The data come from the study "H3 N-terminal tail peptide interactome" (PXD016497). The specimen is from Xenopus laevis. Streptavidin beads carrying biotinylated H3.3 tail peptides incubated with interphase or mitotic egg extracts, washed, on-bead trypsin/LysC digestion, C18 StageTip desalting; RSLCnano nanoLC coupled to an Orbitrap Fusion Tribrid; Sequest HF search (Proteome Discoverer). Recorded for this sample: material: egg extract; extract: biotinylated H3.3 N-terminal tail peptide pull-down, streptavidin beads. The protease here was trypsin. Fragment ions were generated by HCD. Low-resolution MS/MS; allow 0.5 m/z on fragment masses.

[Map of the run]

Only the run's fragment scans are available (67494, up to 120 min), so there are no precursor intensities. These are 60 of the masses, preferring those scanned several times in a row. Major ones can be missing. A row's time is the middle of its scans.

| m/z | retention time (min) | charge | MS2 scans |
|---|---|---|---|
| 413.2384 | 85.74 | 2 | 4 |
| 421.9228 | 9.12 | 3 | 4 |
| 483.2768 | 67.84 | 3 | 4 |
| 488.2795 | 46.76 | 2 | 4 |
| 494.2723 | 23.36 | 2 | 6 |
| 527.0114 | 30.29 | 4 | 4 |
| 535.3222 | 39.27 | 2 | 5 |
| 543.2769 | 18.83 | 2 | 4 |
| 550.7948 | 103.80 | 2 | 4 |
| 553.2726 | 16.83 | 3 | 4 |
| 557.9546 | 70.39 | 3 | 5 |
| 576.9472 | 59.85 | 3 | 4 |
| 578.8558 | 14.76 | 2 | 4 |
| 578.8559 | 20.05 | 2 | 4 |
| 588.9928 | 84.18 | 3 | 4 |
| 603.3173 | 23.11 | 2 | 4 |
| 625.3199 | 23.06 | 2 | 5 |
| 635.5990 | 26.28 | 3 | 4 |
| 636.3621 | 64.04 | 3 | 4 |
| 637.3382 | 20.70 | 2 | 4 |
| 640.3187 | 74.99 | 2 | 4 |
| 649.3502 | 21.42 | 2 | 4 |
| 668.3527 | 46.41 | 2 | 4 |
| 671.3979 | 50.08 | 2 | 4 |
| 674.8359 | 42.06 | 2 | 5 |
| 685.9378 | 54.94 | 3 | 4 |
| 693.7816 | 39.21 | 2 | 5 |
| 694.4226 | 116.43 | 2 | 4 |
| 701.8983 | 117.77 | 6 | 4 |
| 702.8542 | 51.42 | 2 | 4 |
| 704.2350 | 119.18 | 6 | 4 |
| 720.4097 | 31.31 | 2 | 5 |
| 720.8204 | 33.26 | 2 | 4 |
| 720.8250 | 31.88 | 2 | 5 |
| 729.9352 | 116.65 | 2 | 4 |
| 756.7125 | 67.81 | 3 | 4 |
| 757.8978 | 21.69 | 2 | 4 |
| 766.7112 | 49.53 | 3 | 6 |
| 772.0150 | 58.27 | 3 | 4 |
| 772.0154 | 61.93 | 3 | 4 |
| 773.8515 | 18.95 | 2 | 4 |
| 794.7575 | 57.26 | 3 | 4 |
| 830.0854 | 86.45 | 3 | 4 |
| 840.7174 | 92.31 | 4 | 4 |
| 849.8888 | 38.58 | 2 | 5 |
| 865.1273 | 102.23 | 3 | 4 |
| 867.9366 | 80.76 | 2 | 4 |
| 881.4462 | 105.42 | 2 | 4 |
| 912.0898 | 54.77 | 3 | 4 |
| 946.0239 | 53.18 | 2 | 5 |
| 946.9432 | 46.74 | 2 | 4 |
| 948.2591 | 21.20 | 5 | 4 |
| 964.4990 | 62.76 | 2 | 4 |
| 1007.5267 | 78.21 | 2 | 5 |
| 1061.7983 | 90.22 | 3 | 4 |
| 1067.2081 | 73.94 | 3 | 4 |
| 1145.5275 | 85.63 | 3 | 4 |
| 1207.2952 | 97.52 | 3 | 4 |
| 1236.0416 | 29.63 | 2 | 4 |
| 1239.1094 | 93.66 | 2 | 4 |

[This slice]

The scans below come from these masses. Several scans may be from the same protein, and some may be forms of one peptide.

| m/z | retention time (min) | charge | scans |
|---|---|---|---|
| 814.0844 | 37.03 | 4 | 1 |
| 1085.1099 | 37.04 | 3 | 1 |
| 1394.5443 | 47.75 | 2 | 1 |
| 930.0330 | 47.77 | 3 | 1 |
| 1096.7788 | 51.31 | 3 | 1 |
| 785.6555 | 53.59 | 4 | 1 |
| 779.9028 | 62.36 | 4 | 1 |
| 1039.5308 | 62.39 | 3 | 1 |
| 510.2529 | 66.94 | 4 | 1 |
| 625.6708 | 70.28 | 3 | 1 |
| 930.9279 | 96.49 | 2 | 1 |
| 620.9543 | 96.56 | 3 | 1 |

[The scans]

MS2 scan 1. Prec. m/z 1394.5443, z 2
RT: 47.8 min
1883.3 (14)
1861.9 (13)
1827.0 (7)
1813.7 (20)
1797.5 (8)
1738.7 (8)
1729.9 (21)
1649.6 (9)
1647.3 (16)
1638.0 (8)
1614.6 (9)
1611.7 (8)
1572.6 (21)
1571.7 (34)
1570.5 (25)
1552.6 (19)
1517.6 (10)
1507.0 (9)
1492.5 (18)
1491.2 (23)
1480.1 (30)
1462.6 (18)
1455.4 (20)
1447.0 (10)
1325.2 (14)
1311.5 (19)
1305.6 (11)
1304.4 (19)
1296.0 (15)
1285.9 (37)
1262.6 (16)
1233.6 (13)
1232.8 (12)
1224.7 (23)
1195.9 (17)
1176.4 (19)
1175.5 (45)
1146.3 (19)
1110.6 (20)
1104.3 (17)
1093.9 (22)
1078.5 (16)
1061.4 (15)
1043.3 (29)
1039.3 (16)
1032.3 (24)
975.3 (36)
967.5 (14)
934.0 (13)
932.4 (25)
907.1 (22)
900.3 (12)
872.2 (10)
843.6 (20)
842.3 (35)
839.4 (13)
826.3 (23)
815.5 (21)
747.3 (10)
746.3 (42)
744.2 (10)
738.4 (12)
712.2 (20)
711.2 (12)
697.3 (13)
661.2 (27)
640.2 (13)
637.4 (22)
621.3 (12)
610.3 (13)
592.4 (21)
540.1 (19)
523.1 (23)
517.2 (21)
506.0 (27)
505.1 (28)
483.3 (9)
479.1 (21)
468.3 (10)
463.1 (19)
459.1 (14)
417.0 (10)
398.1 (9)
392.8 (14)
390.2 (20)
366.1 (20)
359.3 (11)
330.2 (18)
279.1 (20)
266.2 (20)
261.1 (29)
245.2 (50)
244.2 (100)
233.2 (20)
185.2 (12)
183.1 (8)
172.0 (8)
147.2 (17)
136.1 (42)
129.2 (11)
Leading candidate: EDYDSSYDPYSYQADYDGHTGDPK (very strong)
Assignments: y1-H2O 129.2, immonium Y 136.1, y1 147.2, y2 244.2, b3-H2O 390.2, b4-H2O 505.1, y5 517.2, b4 523.1, b5 610.3, b6 697.3, y7 711.2, y8 826.3, b7-H2O 842.3, b8 975.3, y10 1104.3, y11 1175.5, y11 iso1 1176.4, b11-H2O 1304.4, b11-H2O iso1 1305.6, y16 1813.7

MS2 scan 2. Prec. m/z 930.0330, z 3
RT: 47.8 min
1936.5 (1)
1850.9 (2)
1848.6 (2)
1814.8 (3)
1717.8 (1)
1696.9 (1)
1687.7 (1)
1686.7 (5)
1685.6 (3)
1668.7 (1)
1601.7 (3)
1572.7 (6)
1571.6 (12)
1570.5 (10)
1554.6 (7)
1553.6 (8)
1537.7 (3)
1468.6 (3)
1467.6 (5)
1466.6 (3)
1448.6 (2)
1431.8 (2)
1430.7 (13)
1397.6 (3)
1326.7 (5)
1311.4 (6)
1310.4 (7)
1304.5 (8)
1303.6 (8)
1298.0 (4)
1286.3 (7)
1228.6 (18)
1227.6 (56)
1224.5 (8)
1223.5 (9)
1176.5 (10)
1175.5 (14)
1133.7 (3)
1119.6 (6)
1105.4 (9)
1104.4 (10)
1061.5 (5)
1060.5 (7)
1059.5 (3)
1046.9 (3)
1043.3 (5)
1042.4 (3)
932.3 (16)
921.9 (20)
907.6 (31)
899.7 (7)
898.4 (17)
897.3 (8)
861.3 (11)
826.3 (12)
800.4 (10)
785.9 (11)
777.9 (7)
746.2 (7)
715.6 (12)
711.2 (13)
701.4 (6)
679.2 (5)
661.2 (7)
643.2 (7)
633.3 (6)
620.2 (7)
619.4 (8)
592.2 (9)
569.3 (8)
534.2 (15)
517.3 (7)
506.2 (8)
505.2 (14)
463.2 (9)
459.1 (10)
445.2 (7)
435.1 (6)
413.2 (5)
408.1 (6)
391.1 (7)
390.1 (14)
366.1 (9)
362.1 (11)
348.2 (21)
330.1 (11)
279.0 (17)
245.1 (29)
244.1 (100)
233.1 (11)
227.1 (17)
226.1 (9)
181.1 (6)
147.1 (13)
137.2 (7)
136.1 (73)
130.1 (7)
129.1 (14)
The same neutral mass as scan 1, at another charge and at about the same time. The peaks in common include scan 1's y1, y2, y5, y7, y8, y10 and y11.
Leading candidate: EDYDSSYDPYSYQADYDGHTGDPK (very strong)
Assignments: y1-H2O 129.1, immonium Y 136.1, y1 147.1, y2-H2O 226.1, y2-NH3 or b2-H2O 227.1, y2 244.1, b3-H2O 390.1, b3 408.1, b4-H2O 505.2, y5 517.3, b5-H2O 592.2, b6-H2O 679.2, y7 711.2, y8 826.3, y16-H2O++ 898.4, y16++ 907.6, y18++ 1046.9, y10 1104.4, y10 iso1 1105.4, y20++ 1133.7, y11 1175.5, y11 iso1 1176.5, y12 1303.6, b11-H2O 1304.5, y13-H2O 1448.6, y13 1466.6, y14 1553.6, y14 iso1 1554.6

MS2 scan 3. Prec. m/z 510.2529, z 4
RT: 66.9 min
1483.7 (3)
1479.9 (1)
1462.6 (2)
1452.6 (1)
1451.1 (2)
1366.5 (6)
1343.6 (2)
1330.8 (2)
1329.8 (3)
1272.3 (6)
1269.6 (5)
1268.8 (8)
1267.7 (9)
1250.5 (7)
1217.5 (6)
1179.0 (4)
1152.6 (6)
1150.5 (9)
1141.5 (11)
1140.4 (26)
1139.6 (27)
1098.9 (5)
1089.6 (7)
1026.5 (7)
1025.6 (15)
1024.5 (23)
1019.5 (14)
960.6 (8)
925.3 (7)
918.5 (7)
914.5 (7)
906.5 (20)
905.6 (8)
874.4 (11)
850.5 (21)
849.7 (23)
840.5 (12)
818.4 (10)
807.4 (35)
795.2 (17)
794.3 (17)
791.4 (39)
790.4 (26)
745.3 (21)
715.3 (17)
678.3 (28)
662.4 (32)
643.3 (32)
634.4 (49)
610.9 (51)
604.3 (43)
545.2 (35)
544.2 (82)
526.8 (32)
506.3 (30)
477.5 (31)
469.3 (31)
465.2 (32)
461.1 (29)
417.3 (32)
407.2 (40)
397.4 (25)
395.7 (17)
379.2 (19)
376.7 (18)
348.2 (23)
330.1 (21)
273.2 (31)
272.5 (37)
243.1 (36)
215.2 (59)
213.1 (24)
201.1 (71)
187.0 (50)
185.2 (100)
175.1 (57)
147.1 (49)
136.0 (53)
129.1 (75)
Leading candidate: GM(+15.99)VVRQMMWLMDHIFK (weak); else GMVVRQM(+15.99)MWLMDHIFK (very weak)
Too few site-determining ions to place the modification firmly.
Assignments under the best match: y1-H2O 129.1, y1 147.1, b2-H2O 187.0, y4++ 272.5, y5++ 330.1, y6++ 395.7, y3 407.2, y4 544.2, y9++ 610.9, y6 790.4, b13-H2O++ 807.4, b7 or y12++ 818.4, y8 1089.6

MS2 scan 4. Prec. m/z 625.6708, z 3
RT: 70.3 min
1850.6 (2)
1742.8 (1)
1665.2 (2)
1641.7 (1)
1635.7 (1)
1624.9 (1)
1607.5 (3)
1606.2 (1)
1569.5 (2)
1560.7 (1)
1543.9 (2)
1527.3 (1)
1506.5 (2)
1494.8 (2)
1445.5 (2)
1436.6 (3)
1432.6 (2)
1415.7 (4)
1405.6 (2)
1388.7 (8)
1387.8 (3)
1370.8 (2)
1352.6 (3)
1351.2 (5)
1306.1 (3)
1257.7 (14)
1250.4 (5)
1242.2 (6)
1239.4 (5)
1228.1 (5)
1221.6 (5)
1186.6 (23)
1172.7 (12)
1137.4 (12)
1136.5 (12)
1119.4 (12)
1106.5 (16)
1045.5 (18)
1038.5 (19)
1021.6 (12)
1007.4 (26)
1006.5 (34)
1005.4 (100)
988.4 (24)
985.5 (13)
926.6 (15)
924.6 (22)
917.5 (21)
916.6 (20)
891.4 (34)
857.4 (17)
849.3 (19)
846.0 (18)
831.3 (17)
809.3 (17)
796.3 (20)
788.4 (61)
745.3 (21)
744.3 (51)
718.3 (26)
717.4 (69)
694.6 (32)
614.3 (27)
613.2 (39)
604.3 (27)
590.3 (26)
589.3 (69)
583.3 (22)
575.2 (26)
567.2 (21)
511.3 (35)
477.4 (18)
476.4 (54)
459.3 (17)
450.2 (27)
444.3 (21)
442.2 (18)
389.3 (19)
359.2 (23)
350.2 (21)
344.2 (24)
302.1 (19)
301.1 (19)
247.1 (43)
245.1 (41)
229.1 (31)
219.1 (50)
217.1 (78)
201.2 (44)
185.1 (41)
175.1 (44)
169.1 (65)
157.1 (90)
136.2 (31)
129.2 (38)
Leading candidate: VFLDEVQQQAQLSTIR (very strong)
Assignments: y1-H2O 157.1, y1 175.1, a2 219.1, b2-H2O 229.1, b2 247.1, y6++ 359.2, y3 389.3, y8-NH3++ or y8-H2O++ 450.2, y4 476.4, y4 iso1 477.4, y5 589.3, y5 iso1 590.3, b5 604.3, y6 717.4, y6 iso1 718.3, b13++ 744.3, y7 788.4, b7 831.3, y8 916.6, y10 1172.7

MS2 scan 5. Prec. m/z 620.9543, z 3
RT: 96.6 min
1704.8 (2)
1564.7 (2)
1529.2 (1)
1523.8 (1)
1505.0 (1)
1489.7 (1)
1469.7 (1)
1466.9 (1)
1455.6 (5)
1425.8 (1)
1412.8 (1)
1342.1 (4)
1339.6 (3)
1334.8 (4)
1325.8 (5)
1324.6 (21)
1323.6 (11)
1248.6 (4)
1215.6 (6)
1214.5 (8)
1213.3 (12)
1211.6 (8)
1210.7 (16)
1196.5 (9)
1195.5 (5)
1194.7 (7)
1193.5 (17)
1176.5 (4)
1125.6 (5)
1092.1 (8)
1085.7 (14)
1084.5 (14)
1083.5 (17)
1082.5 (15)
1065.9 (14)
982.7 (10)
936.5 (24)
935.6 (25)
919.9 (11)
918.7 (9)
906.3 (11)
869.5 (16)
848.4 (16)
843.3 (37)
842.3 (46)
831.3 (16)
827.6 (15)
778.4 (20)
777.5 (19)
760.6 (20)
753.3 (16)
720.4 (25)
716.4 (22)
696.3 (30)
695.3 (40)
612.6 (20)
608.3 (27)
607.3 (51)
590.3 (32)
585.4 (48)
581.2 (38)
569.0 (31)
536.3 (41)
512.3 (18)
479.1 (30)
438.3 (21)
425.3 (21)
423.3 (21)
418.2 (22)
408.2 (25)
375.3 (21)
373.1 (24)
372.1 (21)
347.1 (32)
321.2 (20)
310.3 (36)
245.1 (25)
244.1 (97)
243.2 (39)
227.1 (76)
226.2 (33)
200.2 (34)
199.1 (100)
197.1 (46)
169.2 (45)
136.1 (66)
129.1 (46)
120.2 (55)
Leading candidate: GDAQIYEELFNYACPK (very strong)
Assignments: immonium F 120.2, y1-H2O 129.1, immonium Y 136.1, b5++ 243.2, y2 244.1, y3 347.1, b4 372.1, y4 418.2, y5 581.2, y10++ 607.3, y6 695.3, y7 842.3, b8 906.3, y12 1489.7

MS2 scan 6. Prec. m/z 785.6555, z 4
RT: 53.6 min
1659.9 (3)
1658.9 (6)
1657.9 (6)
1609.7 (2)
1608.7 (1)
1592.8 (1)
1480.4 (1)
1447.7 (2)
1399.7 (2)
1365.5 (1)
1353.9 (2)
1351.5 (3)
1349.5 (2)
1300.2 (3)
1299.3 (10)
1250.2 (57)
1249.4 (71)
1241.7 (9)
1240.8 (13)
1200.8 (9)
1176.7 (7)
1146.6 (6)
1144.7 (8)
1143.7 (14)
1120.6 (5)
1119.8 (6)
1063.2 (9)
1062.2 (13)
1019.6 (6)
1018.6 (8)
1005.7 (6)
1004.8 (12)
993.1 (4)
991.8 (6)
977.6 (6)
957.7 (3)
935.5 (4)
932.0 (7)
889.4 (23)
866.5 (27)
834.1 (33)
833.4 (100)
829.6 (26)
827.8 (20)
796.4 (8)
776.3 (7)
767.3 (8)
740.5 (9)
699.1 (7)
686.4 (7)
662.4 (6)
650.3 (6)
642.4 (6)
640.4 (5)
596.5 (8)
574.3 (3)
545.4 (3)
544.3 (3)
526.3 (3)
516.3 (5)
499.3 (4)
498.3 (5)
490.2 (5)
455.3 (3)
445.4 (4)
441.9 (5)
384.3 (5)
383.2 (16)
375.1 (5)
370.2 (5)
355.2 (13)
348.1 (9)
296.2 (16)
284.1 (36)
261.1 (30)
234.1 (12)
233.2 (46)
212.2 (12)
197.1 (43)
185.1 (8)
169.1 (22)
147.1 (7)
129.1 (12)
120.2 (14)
Leading candidate: FLSPVVPNYDNVHPNYHKEPYLQQLK (very strong)
Assignments: immonium F 120.2, y1-H2O 129.1, y1 147.1, a2 233.2, b2 261.1, b3 348.1, y3-H2O 370.2, y4-H2O 498.3, y4 516.3, b5-H2O 526.3, b5 544.3, y10++ 642.4, b7 740.5, y13++ 829.6, y20+++ 833.4, y21+++ 866.5, y7 889.4, y16++ 1004.8, y8 1018.6, y8 iso1 1019.6, y17++ 1062.2, y18++ 1143.7, y9 1146.6, y19++ 1200.8, y20++ 1249.4, y13 1657.9, y13 iso1 1658.9

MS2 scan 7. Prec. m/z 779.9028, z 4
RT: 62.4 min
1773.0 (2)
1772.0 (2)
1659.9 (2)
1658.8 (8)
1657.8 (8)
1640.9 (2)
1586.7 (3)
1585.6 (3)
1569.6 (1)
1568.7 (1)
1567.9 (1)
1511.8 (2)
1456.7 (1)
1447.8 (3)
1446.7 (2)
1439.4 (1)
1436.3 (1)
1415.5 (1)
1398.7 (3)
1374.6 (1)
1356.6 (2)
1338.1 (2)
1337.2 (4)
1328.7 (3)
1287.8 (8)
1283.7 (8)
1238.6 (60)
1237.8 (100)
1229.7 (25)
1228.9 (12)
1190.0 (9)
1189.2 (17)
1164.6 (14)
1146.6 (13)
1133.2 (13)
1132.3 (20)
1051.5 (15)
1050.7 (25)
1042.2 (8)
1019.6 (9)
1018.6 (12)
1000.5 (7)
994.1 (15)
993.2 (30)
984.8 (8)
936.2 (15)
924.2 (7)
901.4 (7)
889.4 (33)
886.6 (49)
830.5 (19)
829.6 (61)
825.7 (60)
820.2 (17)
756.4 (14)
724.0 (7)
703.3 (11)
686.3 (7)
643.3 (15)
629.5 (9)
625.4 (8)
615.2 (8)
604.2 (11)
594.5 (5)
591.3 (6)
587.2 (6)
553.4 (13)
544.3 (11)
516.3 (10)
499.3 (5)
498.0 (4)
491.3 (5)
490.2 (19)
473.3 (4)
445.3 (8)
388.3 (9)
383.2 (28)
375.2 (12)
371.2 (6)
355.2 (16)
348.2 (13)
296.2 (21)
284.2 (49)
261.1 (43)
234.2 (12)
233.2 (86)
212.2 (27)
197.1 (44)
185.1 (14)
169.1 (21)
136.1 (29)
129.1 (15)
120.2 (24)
Leading candidate: FLSPVVPNYDNVNPNYHKEPYLQQLK (very strong)
Assignments: y1-H2O 129.1, immonium Y 136.1, a2 233.2, b2 261.1, b3 348.2, y3-NH3 371.2, y3 388.3, y4-NH3 499.3, y4 516.3, b5 544.3, y13+++ 553.4, y14+++ 591.3, b6-H2O 625.4, y5 629.5, b6 643.3, y11++ 724.0, y20+++ 825.7, y13++ 829.6, y14++ 886.6, y7 889.4, y15++ 936.2, y16++ 993.2, y8 1018.6, y8 iso1 1019.6, y17++ 1050.7, y18++ 1132.3, y9 1146.6, y19++ 1189.2, y20++ 1237.8, y10 1283.7, b12-NH3 1328.7, y22++ 1337.2, y11 1446.7, y13 1657.8, y13 iso1 1658.8, y14 1772.0, y14 iso1 1773.0

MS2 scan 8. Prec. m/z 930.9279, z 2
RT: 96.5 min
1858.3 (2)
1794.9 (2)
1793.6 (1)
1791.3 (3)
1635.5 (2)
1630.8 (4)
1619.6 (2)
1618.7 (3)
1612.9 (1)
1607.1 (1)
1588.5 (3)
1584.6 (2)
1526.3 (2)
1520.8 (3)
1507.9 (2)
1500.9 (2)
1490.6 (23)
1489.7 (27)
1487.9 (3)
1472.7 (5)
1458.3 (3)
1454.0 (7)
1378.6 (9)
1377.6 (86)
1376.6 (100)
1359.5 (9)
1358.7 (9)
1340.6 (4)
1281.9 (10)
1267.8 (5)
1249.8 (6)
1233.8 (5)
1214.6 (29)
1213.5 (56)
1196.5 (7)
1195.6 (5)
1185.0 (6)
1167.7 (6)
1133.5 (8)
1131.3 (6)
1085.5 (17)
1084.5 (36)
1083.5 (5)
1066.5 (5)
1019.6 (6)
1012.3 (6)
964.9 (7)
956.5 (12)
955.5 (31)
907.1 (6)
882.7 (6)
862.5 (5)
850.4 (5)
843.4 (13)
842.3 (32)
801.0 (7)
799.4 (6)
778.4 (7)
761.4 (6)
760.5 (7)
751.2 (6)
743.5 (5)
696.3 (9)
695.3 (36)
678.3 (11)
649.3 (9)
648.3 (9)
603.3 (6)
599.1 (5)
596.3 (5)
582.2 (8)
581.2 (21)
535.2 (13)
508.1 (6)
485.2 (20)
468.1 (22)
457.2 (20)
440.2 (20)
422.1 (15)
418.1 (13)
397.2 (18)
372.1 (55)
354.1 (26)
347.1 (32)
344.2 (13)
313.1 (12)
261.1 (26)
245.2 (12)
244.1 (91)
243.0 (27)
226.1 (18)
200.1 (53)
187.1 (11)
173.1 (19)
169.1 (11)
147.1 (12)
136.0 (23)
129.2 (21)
Same neutral mass as scan 5, at another charge and at about the same time. The peaks in common include scan 5's b4, y3, y4, y5, y6, y7 and y12.
Leading candidate: GDAQIYEELFNYACPK (very strong)
Assignments: y1-H2O 129.2, immonium Y 136.0, y1 147.1, b2 173.1, y2-H2O or b3-H2O 226.1, b3 or y2 244.1, a4 344.2, y3 347.1, b4-H2O 354.1, b4 372.1, y4 418.1, a5 457.2, b5-NH3 468.1, b5 485.2, y5 581.2, y5 iso1 582.2, b6 648.3, y6-NH3 678.3, y6 695.3, y6 iso1 696.3, y7 842.3, y7 iso1 843.4, y8 955.5, y8 iso1 956.5, b9 1019.6, y9-H2O 1066.5, y9 1084.5, y9 iso1 1085.5, y10-H2O 1195.6, y10-NH3 1196.5, y10 1213.5, y10 iso1 1214.6, y11-H2O 1358.7, y11 1376.6, y11 iso1 1377.6, y12-NH3 1472.7, y12 1489.7, y12 iso1 1490.6

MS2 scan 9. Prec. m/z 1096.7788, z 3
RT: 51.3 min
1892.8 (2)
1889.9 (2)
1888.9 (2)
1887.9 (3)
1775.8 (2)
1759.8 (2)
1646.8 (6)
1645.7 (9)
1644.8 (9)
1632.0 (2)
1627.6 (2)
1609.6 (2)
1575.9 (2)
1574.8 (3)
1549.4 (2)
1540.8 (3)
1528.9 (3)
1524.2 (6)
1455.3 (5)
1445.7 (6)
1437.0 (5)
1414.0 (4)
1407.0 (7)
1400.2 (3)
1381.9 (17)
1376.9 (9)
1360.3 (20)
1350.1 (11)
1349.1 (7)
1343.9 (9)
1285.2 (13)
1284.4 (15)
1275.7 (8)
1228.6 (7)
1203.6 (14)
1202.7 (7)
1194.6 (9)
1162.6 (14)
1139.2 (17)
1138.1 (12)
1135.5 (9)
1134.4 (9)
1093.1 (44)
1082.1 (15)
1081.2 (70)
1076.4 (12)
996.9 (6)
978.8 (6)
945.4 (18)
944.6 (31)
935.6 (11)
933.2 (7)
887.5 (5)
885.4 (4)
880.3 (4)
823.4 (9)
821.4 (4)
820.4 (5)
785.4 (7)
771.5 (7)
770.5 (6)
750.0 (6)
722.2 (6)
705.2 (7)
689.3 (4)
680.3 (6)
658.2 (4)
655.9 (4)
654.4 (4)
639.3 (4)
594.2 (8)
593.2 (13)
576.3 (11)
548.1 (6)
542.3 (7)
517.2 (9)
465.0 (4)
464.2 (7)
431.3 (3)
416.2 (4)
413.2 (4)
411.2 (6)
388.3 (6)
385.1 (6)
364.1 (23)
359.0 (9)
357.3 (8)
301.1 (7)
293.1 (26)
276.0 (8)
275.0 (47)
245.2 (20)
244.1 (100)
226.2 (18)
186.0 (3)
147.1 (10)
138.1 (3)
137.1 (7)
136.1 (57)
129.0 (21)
Leading candidate: (+42.01)-SYANDEYEGSQDPYSYKADYDMHTGDPK (very strong)
Assignments: y1-H2O 129.0, immonium Y 136.1, y1 147.1, y2-H2O 226.2, y2 244.1, b2-H2O 275.0, b2 293.1, y3 359.0, b3 364.1, y4 416.2, y5 517.2, b5-NH3 576.3, b5 593.2, y6 654.4, y12++ 689.3, b6 722.2, y7 785.4, b7 885.4, y16-H2O++ 935.6, y16++ 944.6, y20++ 1138.1, y21++ 1202.7, y22++ 1284.4, b24++ 1437.0, y13 1540.8, y14 1627.6, y16 1887.9, y16 iso1 1888.9

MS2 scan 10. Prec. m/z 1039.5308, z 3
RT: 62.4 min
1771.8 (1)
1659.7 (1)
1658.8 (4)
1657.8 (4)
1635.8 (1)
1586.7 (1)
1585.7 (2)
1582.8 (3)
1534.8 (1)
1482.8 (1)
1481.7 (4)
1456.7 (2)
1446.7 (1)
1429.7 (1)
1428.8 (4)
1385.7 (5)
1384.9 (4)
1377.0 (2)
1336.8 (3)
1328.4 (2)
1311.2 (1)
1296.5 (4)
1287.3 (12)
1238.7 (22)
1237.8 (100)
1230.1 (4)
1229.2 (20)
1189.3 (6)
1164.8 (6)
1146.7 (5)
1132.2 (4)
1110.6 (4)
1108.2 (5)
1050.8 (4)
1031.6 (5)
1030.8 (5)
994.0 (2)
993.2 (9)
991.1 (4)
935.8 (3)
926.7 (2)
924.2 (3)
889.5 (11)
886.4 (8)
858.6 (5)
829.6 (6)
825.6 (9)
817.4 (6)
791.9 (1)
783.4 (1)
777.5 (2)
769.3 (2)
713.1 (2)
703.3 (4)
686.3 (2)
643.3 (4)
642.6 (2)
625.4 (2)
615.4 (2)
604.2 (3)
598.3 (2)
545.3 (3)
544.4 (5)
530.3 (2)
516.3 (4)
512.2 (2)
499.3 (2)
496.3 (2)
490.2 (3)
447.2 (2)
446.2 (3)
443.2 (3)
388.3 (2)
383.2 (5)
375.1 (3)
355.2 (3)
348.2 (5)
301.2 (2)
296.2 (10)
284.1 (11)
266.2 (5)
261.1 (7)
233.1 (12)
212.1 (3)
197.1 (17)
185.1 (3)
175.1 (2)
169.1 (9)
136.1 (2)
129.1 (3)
Same neutral mass as scan 7, at another charge and at about the same time. Recurring here: that scan's y14, y14++, y16++, y18++, y19++, y20++, y20+++ and y22++.
Leading candidate: FLSPVVPNYDNVNPNYHKEPYLQQLK (very strong)
Assignments: y1-H2O 129.1, immonium Y 136.1, a2 233.1, b2 261.1, b3 348.2, y3 388.3, y4 516.3, b5 544.4, a6 615.4, b6-H2O 625.4, b6 643.3, y20+++ 825.6, y13++ 829.6, y14++ 886.4, y7 889.5, y16++ 993.2, y18++ 1132.2, y9 1146.7, y19++ 1189.3, y20++ 1237.8, y21++ 1287.3, y22++ 1336.8, y13 1657.8, y13 iso1 1658.8, y14 1771.8

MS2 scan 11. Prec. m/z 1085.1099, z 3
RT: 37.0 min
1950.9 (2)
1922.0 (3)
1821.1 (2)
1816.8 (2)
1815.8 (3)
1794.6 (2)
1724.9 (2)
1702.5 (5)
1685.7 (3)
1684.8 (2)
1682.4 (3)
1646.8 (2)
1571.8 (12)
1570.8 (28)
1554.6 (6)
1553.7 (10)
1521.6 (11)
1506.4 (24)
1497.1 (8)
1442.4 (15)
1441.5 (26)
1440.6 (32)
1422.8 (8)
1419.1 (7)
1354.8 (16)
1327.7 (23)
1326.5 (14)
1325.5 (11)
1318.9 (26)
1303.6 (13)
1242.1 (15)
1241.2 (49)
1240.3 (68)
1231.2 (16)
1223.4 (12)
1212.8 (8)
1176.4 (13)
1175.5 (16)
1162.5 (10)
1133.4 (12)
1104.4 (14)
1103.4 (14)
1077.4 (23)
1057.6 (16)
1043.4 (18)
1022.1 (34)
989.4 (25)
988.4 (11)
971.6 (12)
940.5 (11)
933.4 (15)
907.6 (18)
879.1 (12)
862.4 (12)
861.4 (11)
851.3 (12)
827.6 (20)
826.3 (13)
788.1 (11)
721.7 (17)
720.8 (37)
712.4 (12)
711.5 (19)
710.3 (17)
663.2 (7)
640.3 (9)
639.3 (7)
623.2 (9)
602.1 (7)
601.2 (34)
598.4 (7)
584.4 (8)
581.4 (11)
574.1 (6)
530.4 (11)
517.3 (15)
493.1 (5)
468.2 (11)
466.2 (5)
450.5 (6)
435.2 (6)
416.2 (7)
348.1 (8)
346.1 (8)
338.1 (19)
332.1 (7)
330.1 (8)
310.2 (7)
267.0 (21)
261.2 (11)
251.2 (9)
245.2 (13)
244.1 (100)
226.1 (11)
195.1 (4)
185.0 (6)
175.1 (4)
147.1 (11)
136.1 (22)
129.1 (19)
Against scan 2, this peptide measures about 465.23 Da heavier. Shared peaks include scan 2's y1, y2, y5, y8, y10, y11, y12 and y16++.
Leading candidate: (+42.01)-SHAKEDYDSSYDPYSYQADYDGHTGDPK (very strong)
Assignments: y1-H2O 129.1, immonium Y 136.1, y1 147.1, y2-H2O 226.1, y2 244.1, b2 267.0, a3 310.2, b3 338.1, y4 416.2, b4 466.2, y5 517.3, b11++ 663.2, b6 710.3, b12++ 720.8, y8 826.3, b14++ 851.3, y16++ 907.6, b8 988.4, y9 989.4, y10 1104.4, y20++ or b19++ 1133.4, b10 1162.5, y11 1175.5, y11 iso1 1176.4, y12 1303.6, b11 1325.5, b12 1440.6, b12 iso1 1441.5, y14 or y27-H2O++ 1553.7, b16 1950.9

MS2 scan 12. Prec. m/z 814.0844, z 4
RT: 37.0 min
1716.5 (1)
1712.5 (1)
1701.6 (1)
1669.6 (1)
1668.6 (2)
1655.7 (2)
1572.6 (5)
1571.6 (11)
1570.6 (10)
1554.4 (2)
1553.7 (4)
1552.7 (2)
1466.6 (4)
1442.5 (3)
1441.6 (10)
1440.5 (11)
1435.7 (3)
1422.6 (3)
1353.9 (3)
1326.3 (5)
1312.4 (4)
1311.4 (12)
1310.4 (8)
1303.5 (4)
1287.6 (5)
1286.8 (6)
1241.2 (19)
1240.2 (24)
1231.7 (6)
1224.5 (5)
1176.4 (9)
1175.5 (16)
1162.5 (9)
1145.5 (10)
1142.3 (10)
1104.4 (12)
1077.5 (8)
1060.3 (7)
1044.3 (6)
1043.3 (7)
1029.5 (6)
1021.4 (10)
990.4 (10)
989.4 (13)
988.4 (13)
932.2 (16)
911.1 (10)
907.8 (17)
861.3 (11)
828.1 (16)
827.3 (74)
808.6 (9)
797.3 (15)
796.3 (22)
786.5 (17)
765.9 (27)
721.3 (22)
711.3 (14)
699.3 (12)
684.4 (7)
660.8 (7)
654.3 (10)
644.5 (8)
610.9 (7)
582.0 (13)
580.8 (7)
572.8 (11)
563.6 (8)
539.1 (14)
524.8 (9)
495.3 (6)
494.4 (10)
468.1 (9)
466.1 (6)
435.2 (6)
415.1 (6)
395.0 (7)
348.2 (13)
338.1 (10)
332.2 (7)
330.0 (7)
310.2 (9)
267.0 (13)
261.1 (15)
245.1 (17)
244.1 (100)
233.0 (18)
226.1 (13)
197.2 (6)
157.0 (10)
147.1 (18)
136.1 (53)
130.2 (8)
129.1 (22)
The same neutral mass as scan 11, in a different charge state and at about the same time. Shared peaks include that scan's b10, b12, y1, y2, y9, y10, y11 and y12.
Leading candidate: (+42.01)-SHAKEDYDSSYDPYSYQADYDGHTGDPK (very strong)
Assignments: y1-H2O 129.1, immonium Y 136.1, y1 147.1, y2-H2O 226.1, y2 244.1, b2 267.0, a3 310.2, b3 338.1, b4 466.1, b10++ 582.0, y6 654.3, y7 711.3, b8 988.4, y9 989.4, y10 1104.4, b10-NH3 1145.5, b10 1162.5, y11 1175.5, y11 iso1 1176.4, y12 1303.5, b12-H2O 1422.6, b12 1440.5, b12 iso1 1441.6, y13 1466.6, y14 1553.7

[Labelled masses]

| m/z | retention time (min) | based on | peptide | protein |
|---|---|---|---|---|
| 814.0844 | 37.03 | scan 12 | (+42.01)-SHAKEDYDSSYDPYSYQADYDGHTGDPK | eif3l |
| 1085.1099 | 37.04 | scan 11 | (+42.01)-SHAKEDYDSSYDPYSYQADYDGHTGDPK | eif3l |
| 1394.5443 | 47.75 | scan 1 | EDYDSSYDPYSYQADYDGHTGDPK | eif3l |
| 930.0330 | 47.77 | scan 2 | EDYDSSYDPYSYQADYDGHTGDPK | eif3l |
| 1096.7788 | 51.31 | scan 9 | (+42.01)-SYANDEYEGSQDPYSYKADYDMHTGDPK | a variant or close relative of eif3l |
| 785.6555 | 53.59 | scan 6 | FLSPVVPNYDNVHPNYHKEPYLQQLK | a variant or close relative of eif3l |
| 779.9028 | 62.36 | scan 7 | FLSPVVPNYDNVNPNYHKEPYLQQLK | eif3l |
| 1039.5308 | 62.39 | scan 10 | FLSPVVPNYDNVNPNYHKEPYLQQLK | eif3l |
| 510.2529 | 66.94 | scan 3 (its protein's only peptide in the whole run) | GM(+15.99)VVRQMMWLMDHIFK (site uncertain) | lpgat1.S (rests on one peptide) |
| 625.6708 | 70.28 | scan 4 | VFLDEVQQQAQLSTIR | eif3l |
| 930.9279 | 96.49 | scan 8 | GDAQIYEELFNYACPK | eif3l |
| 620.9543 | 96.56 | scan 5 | GDAQIYEELFNYACPK | eif3l |

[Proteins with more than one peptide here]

- Scans 1, 2, 4, 5, 6, 7, 8, 9, 10, 11 and 12: 7 peptides of Eukaryotic translation initiation factor 3 subunit L (eif3l, Q8AVJ0) or of its close relatives.